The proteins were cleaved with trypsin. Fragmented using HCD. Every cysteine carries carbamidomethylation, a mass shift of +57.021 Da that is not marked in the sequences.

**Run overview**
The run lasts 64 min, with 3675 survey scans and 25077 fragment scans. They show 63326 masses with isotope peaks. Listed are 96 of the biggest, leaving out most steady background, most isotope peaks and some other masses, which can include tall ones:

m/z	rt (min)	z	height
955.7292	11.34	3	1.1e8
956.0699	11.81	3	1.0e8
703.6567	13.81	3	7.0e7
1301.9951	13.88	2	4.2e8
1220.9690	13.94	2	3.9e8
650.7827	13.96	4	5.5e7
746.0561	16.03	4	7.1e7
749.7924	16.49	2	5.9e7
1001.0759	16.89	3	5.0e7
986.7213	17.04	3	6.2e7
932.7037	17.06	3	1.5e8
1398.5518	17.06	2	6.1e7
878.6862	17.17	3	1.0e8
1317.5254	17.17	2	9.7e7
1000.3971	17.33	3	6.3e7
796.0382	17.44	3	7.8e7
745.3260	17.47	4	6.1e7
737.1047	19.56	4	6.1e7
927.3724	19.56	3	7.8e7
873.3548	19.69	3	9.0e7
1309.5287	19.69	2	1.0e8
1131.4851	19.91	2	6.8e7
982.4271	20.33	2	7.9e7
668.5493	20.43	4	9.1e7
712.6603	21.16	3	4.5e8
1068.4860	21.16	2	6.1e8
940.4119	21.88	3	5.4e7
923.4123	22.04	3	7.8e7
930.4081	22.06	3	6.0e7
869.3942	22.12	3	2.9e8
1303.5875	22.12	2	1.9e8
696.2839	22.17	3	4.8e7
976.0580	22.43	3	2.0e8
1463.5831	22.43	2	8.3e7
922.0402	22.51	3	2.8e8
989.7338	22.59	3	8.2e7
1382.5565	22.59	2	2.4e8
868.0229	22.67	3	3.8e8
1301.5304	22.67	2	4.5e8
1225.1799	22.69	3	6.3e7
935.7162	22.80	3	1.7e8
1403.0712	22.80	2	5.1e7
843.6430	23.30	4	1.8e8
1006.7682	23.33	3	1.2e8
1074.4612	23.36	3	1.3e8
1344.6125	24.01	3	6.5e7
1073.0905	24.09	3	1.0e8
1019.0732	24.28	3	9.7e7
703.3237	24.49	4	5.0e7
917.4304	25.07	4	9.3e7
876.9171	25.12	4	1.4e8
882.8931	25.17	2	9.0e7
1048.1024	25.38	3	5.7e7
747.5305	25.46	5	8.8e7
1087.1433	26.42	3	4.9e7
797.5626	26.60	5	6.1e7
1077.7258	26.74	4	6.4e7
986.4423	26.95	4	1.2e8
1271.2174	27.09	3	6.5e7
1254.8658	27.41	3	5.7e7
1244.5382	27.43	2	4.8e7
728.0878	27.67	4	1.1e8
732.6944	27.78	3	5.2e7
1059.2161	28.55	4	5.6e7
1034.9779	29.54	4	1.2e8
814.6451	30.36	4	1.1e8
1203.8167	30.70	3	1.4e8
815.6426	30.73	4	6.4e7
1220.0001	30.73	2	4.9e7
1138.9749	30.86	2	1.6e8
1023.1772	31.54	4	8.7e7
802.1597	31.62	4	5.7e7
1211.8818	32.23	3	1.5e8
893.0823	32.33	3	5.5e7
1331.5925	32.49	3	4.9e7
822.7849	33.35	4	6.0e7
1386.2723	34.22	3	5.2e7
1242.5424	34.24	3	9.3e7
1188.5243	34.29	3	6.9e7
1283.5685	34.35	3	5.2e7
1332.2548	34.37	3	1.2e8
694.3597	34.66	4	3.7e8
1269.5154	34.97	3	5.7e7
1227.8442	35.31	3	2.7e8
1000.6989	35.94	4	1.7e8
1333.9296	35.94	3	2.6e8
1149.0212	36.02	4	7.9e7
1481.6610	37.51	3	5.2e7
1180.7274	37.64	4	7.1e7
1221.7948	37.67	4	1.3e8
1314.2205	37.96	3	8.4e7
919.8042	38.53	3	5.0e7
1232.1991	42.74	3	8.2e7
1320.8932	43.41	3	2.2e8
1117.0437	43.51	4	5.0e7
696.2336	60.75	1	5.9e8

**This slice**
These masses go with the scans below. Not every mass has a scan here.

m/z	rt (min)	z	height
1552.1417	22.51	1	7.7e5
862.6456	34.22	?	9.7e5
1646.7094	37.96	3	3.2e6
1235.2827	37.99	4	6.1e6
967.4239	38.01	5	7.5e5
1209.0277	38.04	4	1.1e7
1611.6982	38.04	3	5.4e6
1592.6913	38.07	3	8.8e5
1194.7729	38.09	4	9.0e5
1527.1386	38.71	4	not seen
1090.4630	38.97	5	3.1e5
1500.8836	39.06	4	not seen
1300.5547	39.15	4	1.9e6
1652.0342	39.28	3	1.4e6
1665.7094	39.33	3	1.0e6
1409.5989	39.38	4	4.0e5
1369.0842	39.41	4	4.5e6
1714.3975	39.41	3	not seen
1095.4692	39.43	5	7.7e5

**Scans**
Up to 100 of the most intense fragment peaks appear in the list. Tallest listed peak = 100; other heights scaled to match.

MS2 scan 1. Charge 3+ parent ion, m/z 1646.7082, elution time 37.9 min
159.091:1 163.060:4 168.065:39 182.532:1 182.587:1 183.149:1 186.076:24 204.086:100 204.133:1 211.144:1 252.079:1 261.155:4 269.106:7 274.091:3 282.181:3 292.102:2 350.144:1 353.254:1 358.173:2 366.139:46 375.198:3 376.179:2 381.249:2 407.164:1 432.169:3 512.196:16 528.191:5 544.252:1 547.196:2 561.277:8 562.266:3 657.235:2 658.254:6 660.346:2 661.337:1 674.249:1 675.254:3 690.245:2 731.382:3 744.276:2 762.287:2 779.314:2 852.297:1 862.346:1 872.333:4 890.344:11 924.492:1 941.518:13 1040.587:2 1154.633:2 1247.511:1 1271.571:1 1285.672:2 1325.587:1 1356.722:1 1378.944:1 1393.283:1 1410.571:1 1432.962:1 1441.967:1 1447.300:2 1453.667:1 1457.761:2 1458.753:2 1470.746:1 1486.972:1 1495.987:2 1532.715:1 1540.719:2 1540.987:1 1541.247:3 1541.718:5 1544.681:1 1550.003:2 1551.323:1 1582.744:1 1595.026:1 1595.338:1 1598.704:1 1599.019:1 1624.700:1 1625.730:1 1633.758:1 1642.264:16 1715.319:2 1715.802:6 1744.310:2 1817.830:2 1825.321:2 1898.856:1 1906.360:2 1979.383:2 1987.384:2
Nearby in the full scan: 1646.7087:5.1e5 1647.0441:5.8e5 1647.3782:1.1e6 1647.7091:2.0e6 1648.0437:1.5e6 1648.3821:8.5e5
Best match: MHYDQSQPPYYN[Glycan:HexNAc3Hex5Fuc1NeuAc1]VTAMNVPIAVWNGGK with an M+1 precursor
Chance of being right: 90%
Other possibilities: none close
Fragment matches: HexNAc 204.086, HexHexNAc 366.139, HexNAc-2H2O 168.065, HexNAc-H2O 186.076, HexHexNAcFuc 512.196, Y1^2 1642.264, y_9 941.518, b_7 890.344, y_5 561.277, b_2 269.106, Hex2HexNAc 528.191, b_7-H2O 872.333, y_3 261.155, NeuAc-H2O 274.091, y_4 375.198, b_3 432.169, internal-PIA 282.181, y_7 731.382, b_5 675.254, y_6 660.346, b_4 547.196, internal-VPIA 381.249, b_6 762.287, Y0^2 1540.719, y_10 1040.587, HexHexNAcNeuAc 657.235, y_12 1285.672, b_6-H2O 744.276, y_14 M+1 1458.753, y_4-NH3 358.173, y_14 1457.761, NeuAc 292.102, y_11 1154.633, b_11 1410.571, y_5-NH3 544.252, b_10 1247.511, y_9-NH3 924.492, internal-PI-CO 183.149, a_7 862.346, internal-PI 211.144, y_2 204.133, W immonium 159.091

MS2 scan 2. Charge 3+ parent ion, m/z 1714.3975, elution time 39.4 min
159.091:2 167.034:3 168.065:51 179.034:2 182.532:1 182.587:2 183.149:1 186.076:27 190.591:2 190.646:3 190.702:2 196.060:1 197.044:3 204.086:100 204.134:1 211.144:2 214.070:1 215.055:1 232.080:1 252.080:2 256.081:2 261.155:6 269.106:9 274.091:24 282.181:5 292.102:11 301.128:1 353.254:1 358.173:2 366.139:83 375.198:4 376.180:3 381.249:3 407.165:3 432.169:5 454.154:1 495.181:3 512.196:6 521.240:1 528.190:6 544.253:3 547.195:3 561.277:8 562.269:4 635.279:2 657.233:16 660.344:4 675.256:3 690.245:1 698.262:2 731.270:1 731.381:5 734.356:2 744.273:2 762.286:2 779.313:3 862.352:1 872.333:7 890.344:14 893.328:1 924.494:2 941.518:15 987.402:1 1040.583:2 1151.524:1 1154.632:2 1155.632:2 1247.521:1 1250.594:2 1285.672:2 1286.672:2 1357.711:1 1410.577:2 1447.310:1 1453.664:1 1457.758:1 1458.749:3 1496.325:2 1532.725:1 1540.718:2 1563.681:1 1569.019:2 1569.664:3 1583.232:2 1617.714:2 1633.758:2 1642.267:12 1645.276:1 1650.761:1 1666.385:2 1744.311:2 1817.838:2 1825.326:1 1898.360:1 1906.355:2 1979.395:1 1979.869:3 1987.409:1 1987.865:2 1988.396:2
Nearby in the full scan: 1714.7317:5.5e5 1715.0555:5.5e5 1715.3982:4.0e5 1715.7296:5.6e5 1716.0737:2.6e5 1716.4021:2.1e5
Best match: MHYDQSQPPYYN[Glycan:HexNAc4Hex5Fuc1NeuAc1]VTAMNVPIAVWNGGK with an M+1 precursor
Chance of being right: 90%
Other possibilities: none close
Fragment matches: HexNAc 204.086, HexHexNAc 366.139, HexNAc-2H2O 168.065, HexNAc-H2O 186.076, NeuAc-H2O 274.091, HexHexNAcNeuAc 657.233, y_9 941.518, b_7 890.344, Y1^2 1642.267, NeuAc 292.102, b_2 269.106, y_5 561.277, b_7-H2O 872.333, y_3 261.155, HexHexNAcFuc 512.196, Hex2HexNAc 528.190, b_3 432.169, internal-PIA 282.181, y_7 731.381, y_4 375.198, y_6 660.344, internal-VPIA 381.249, b_4 547.195, b_5 675.256, y_5-NH3 544.253, y_4-NH3 358.173, Y0^2 1540.718, y_11 M+1 1155.632, b_6 762.286, b_11 1410.577, internal-PI 211.144, y_11 1154.632, internal-PPYYN 635.279, y_9-NH3 924.494, y_12 M+1 1286.672, y_12 1285.672, b_6-H2O 744.273, y_10 1040.583, W immonium 159.091, b_10 1247.521, y_2 204.134, internal-PI-CO 183.149, b_8 987.402, y_14 1457.758, internal-HY 301.128, a_7 862.352, internal-PPYY 521.240

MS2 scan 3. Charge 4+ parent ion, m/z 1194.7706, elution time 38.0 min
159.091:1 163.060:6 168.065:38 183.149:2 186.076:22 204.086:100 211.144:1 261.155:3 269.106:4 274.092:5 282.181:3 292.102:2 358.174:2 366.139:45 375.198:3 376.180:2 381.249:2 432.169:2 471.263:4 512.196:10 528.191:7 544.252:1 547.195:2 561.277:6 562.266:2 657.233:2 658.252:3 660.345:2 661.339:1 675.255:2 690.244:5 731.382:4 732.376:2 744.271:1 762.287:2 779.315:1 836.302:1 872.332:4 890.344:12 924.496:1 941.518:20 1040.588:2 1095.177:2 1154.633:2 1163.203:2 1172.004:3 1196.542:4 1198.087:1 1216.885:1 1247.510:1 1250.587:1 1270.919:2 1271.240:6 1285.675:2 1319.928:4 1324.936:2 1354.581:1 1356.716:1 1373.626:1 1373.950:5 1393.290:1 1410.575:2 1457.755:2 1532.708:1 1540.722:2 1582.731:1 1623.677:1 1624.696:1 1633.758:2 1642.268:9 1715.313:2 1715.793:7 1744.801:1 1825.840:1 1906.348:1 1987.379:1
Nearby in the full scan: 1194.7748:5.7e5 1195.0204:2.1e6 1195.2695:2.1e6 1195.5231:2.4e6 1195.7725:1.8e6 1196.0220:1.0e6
Best match: MHYDQSQPPYYN[Glycan:HexNAc3Hex4Fuc1NeuAc1]VTAMNVPIAVWNGGK with an M+1 precursor
Chance of being right: 90%
Other possibilities: none close
Fragment matches: HexNAc 204.086, HexHexNAc 366.139, HexNAc-2H2O 168.065, HexNAc-H2O 186.076, y_9 941.518, b_7 890.344, HexHexNAcFuc 512.196, Y1^2 1642.268, Hex2HexNAc 528.191, y_5 561.277, NeuAc-H2O 274.092, b_2 269.106, b_7-H2O 872.332, y_9^2 471.263, y_7 731.382, y_4 375.198, y_3 261.155, internal-PIA 282.181, y_6 660.345, y_14 1457.755, HexHexNAcNeuAc 657.233, internal-PI-CO 183.149, NeuAc 292.102, b_3 432.169, b_4 547.195, b_5 675.255, Y0^2 1540.722, y_12 1285.675, Y1^3 1095.177, y_11 1154.633, b_11 1410.575, internal-VPIA 381.249, y_10 1040.588, b_6 762.287, y_4-NH3 358.174, internal-PI 211.144, Y3^3 1216.885, y_13 1356.716, y_9-NH3 924.496, b_6-H2O 744.271, b_10 1247.510, W immonium 159.091, y_5-NH3 544.252, b_13 1623.677

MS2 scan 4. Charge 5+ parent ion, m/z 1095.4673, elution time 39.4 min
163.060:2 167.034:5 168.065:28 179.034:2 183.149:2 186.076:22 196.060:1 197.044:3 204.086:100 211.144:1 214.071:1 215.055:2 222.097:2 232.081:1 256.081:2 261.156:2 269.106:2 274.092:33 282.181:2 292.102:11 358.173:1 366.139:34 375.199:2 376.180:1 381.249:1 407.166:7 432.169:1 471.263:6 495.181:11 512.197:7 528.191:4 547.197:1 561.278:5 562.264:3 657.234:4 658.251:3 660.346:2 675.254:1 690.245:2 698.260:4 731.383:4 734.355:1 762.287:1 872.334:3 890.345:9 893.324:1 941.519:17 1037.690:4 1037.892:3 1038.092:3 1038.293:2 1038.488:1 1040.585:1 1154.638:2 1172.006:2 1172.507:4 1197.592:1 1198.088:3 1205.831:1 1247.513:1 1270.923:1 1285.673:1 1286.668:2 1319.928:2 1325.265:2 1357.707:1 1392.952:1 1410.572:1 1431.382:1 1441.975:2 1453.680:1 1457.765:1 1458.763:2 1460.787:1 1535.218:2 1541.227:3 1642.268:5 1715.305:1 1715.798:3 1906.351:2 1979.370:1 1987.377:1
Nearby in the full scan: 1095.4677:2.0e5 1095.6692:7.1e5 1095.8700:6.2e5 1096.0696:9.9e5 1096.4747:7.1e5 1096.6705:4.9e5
Best match: MHYDQSQPPYYN[Glycan:HexNAc5Hex4Fuc1NeuAc2]VTAMNVPIAVWNGGK with an M+1 precursor
Chance of being right: 90%
Other possibilities: none close
Fragment matches: HexNAc 204.086, HexHexNAc 366.139, NeuAc-H2O 274.092, HexNAc-2H2O 168.065, HexNAc-H2O 186.076, y_9 941.519, NeuAc 292.102, b_7 890.345, HexHexNAcFuc 512.197, y_9^2 471.263, y_5 561.278, Y1^2 1642.268, HexHexNAcNeuAc 657.234, Hex2HexNAc 528.191, y_7 731.383, b_7-H2O 872.334, Y1+Fuc^2 M+1 1715.798, y_4 375.199, y_3 261.156, b_2 269.106, y_12 M+1 1286.668, y_11 1154.638, internal-PI-CO 183.149, internal-PIA 282.181, y_6 660.346, y_14 M+1 1458.763, internal-VPIA 381.249, y_12 1285.673, b_4 547.197, b_5 675.254, y_14 1457.765, y_10 1040.585, b_11 1410.572, internal-PI 211.144, b_6 762.287, b_3 432.169, b_10 1247.513, y_4-NH3 358.173, internal-PPYYNV 734.355, Y1+Fuc^2 1715.305

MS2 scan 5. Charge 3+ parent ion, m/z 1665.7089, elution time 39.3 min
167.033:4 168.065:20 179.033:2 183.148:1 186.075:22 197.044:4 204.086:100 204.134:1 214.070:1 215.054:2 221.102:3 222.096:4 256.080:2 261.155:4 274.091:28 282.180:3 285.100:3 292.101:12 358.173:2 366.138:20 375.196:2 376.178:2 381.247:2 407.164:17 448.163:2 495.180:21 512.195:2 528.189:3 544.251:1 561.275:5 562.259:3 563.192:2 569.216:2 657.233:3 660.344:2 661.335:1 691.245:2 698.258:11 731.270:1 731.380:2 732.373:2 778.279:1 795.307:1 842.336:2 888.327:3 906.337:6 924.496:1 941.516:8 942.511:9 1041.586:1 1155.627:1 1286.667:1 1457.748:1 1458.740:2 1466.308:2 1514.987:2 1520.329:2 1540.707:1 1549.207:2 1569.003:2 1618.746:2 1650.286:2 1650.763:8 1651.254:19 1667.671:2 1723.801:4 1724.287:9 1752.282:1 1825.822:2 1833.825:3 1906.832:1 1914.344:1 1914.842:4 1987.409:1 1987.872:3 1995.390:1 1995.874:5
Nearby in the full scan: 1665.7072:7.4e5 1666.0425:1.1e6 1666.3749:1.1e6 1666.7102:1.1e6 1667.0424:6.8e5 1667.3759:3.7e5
Best match: no reliable match

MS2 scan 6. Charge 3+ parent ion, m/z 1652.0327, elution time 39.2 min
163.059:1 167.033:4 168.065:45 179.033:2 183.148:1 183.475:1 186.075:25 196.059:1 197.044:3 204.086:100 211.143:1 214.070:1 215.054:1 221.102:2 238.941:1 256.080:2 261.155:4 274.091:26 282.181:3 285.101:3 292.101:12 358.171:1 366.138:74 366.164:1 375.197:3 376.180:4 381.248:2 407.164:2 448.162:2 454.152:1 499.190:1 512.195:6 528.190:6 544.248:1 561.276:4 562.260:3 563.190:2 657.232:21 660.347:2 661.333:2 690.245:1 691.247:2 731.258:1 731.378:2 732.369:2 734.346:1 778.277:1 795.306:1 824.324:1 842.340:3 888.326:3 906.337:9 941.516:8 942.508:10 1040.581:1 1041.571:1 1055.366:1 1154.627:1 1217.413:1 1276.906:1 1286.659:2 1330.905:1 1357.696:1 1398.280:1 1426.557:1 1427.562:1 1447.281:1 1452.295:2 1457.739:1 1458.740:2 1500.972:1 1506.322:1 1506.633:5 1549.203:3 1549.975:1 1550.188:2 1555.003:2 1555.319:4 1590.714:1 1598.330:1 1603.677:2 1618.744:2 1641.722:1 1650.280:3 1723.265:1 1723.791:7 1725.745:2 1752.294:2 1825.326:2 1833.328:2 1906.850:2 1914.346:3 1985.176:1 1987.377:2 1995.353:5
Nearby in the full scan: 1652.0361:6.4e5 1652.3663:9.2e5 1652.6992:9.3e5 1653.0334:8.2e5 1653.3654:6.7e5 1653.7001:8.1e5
Best match: unknown

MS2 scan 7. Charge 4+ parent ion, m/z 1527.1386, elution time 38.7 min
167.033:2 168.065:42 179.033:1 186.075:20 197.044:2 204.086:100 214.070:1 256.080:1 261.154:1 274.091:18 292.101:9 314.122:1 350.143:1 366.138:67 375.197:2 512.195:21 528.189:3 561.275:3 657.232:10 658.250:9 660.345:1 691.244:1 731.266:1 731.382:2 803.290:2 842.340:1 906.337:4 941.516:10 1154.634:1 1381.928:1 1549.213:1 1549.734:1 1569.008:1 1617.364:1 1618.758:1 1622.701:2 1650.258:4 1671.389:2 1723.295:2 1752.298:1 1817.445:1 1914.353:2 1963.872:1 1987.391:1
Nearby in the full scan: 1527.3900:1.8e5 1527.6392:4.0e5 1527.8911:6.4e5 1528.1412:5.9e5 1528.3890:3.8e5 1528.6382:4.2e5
Best match: M[Oxidation]HYDQSQPPYYN[Glycan:HexNAc5Hex6Fuc1NeuAc3]VTAMNVPIAVWNGGK with an M+2 precursor
Chance of being right: 90%
Other possibilities: none close
Fragment matches: HexNAc 204.086, HexHexNAc 366.138, HexNAc-2H2O 168.065, HexHexNAcFuc 512.195, HexNAc-H2O 186.075, NeuAc-H2O 274.091, y_9 941.516, HexHexNAcNeuAc 657.232, NeuAc 292.101, Y1^2 1650.258, b_7 906.337, y_5 561.275, Hex2HexNAc 528.189, y_7 731.382, y_4 375.197, Y1+Fuc^2 1723.295, y_6 660.345, b_5 691.244, y_3 261.154, b_7-CH4SO 842.340, y_11 1154.634

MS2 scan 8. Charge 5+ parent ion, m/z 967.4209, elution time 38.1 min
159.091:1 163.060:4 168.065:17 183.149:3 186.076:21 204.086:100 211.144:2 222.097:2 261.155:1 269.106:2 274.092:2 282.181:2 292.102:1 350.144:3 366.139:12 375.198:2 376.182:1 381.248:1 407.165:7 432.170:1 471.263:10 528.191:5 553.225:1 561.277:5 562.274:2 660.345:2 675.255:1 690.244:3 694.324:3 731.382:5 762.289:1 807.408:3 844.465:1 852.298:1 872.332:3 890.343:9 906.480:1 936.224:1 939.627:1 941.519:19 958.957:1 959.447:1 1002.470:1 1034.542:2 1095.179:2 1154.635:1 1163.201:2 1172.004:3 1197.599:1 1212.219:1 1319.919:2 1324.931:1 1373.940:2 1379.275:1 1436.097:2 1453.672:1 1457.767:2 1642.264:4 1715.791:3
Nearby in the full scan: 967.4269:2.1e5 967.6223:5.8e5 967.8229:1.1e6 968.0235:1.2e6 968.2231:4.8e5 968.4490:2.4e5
Best match: MHYDQSQPPYYN[Glycan:HexNAc4Hex4NeuAc1]VTAMNVPIAVWNGGK with an M+1 precursor
Chance of being right: 90%
Other possibilities: none close
Fragment matches: HexNAc 204.086, HexNAc-H2O 186.076, y_9 941.519, HexNAc-2H2O 168.065, HexHexNAc 366.139, y_9^2 471.263, b_7 890.343, y_7 731.382, y_5 561.277, Hex2HexNAc 528.191, Y1^2 1642.264, b_7-H2O 872.332, internal-PI-CO 183.149, y_6 660.345, NeuAc-H2O 274.092, b_2 269.106, y_4 375.198, internal-PIA 282.181, Y1^3 1095.179, y_14 1457.767, internal-PI 211.144, y_3 261.155, b_5 675.255, W immonium 159.091, Y5^3 1324.931, y_11 1154.635, y_8 844.465, NeuAc 292.102, b_6 762.289, b_3 432.170, internal-VPIA 381.248

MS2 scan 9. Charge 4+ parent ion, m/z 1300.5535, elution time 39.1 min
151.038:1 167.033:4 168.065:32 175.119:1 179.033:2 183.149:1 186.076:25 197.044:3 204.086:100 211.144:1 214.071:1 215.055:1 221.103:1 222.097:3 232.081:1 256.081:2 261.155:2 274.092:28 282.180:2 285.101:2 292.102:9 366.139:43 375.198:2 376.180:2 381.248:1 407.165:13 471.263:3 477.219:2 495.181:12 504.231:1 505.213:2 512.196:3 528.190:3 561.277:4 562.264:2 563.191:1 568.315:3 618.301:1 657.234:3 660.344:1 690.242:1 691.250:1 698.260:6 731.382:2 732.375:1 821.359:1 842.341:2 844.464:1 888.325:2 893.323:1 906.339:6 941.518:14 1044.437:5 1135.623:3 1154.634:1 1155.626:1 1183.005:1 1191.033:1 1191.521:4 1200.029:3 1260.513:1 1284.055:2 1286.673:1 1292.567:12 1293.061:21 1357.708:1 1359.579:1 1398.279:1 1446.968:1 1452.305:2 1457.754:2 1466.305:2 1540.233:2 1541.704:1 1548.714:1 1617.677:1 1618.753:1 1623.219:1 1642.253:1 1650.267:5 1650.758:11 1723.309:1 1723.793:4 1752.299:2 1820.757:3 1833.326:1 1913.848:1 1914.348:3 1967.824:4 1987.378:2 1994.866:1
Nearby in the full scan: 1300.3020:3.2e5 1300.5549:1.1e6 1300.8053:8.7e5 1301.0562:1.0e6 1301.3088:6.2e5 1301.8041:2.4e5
Best match: M[Oxidation]HYDQSQPPYYN[Glycan:HexNAc5Hex4Fuc1NeuAc1]VTAMNVPIAVWNGGK with an M+2 precursor
Chance of being right: 90%
Other possibilities: none close
Fragment matches: HexNAc 204.086, HexHexNAc 366.139, HexNAc-2H2O 168.065, NeuAc-H2O 274.092, HexNAc-H2O 186.076, y_9 941.518, Y1^2 M+1 1650.758, NeuAc 292.102, b_7 906.339, Y1^2 1650.267, y_5 561.277, Y4^2 M+1 1914.348, Hex2HexNAc 528.190, HexHexNAcNeuAc 657.234, HexHexNAcFuc 512.196, y_9^2 471.263, y_7 731.382, y_3 261.155, y_4 375.198, b_7-H2O 888.325, internal-PIA 282.180, b_2 285.101, precursor-CH4SO^4 1284.055, b_7-CH4SO 842.341, y_14 1457.754, b_5 691.250, Y5^2 1994.866, b_2-CH4SO 221.103, y_6 660.344, internal-VPIA 381.248, Y4^2 1913.848, internal-PI-CO 183.149, b_4 563.191, Y0^2 1548.714, y_11 1154.634, y_8 844.464, internal-PI 211.144

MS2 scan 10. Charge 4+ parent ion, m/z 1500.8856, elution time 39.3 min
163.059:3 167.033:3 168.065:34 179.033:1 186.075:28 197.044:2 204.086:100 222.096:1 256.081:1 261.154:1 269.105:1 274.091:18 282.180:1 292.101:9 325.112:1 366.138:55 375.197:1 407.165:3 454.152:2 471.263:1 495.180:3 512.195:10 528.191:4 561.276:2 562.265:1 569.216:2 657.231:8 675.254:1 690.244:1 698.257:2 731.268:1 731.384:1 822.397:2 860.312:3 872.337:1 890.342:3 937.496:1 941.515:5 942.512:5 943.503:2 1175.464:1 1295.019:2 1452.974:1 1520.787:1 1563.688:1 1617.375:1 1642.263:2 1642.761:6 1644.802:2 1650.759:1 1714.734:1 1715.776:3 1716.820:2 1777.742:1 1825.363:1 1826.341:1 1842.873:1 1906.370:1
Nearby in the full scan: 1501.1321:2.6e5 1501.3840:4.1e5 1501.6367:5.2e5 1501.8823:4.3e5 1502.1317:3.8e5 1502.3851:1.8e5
Best match: not identified

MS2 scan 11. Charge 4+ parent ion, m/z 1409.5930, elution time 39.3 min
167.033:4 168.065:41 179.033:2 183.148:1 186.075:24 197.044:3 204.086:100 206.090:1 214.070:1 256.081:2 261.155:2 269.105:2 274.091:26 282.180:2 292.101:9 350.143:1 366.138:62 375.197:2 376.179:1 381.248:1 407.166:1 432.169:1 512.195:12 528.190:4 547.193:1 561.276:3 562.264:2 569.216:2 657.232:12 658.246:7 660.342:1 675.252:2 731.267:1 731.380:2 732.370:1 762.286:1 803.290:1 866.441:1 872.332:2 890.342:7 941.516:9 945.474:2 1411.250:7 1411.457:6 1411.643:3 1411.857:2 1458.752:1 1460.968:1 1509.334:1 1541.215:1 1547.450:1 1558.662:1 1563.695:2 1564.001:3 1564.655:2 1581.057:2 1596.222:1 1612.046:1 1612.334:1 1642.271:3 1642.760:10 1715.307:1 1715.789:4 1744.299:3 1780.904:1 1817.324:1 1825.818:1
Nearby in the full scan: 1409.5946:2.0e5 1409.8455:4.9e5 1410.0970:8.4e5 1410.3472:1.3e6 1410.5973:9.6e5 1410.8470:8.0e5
Best match: unassigned

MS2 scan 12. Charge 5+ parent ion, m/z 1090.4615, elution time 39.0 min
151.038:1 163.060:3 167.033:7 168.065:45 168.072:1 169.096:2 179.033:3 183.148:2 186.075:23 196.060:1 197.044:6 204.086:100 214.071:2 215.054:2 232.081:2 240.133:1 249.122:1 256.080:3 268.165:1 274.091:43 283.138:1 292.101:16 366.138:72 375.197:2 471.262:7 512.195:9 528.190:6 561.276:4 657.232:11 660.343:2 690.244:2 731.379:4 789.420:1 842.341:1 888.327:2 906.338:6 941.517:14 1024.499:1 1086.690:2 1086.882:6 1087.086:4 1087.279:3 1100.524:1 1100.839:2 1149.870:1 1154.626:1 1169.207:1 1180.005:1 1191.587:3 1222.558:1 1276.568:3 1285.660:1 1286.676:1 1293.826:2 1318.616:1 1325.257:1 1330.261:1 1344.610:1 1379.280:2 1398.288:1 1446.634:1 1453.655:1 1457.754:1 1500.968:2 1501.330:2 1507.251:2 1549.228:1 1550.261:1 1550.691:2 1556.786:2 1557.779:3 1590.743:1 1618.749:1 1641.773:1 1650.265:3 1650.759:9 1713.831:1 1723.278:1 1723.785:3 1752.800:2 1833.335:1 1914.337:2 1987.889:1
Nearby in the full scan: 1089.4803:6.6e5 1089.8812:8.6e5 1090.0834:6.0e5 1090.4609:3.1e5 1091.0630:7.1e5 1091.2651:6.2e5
Best match: M[Oxidation]HYDQSQPPYYN[Glycan:HexNAc4Hex5Fuc1NeuAc2]VTAMNVPIAVWNGGK with an M+1 precursor
Chance of being right: 90%
Other possibilities: none close
Fragment matches: HexNAc 204.086, HexHexNAc 366.138, HexNAc-2H2O 168.065, NeuAc-H2O 274.091, HexNAc-H2O 186.075, NeuAc 292.101, y_9 941.517, HexHexNAcNeuAc 657.232, HexHexNAcFuc 512.195, Y1^2 M+1 1650.759, y_9^2 471.262, Hex2HexNAc 528.190, b_7 906.338, y_5 561.276, y_7 731.379, Y1^2 1650.265, Y1+Fuc^2 M+1 1723.785, y_6 660.343, b_7-H2O 888.327, y_4 375.197, y_14 1457.754, y_12 1285.660, Y5^3 1330.261, y_11 1154.626, Y1+Fuc^2 1723.278, b_7-CH4SO 842.341

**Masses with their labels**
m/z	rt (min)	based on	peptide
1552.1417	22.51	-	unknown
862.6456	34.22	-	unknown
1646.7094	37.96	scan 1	MHYDQSQPPYYN[Glycan:HexNAc3Hex5Fuc1NeuAc1]VTAMNVPIAVWNGGK with an M+1 precursor
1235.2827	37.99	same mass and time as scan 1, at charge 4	MHYDQSQPPYYN[Glycan:HexNAc3Hex5Fuc1NeuAc1]VTAMNVPIAVWNGGK with an M+1 precursor
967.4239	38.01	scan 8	MHYDQSQPPYYN[Glycan:HexNAc4Hex4NeuAc1]VTAMNVPIAVWNGGK with an M+1 precursor
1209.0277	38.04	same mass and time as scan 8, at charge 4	MHYDQSQPPYYN[Glycan:HexNAc4Hex4NeuAc1]VTAMNVPIAVWNGGK with an M+1 precursor
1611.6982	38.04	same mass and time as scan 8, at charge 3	MHYDQSQPPYYN[Glycan:HexNAc4Hex4NeuAc1]VTAMNVPIAVWNGGK with an M+1 precursor
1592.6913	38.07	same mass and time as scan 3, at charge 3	MHYDQSQPPYYN[Glycan:HexNAc3Hex4Fuc1NeuAc1]VTAMNVPIAVWNGGK with an M+1 precursor
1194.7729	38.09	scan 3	MHYDQSQPPYYN[Glycan:HexNAc3Hex4Fuc1NeuAc1]VTAMNVPIAVWNGGK with an M+1 precursor
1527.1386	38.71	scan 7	M[Oxidation]HYDQSQPPYYN[Glycan:HexNAc5Hex6Fuc1NeuAc3]VTAMNVPIAVWNGGK with an M+2 precursor
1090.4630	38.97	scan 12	M[Oxidation]HYDQSQPPYYN[Glycan:HexNAc4Hex5Fuc1NeuAc2]VTAMNVPIAVWNGGK with an M+1 precursor
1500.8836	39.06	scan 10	unknown
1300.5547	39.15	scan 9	M[Oxidation]HYDQSQPPYYN[Glycan:HexNAc5Hex4Fuc1NeuAc1]VTAMNVPIAVWNGGK with an M+2 precursor
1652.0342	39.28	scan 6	unknown
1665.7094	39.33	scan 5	unknown
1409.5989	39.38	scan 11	unknown
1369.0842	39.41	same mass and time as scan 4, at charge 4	MHYDQSQPPYYN[Glycan:HexNAc5Hex4Fuc1NeuAc2]VTAMNVPIAVWNGGK with an M+1 precursor
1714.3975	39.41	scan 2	MHYDQSQPPYYN[Glycan:HexNAc4Hex5Fuc1NeuAc1]VTAMNVPIAVWNGGK with an M+1 precursor
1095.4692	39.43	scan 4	MHYDQSQPPYYN[Glycan:HexNAc5Hex4Fuc1NeuAc2]VTAMNVPIAVWNGGK with an M+1 precursor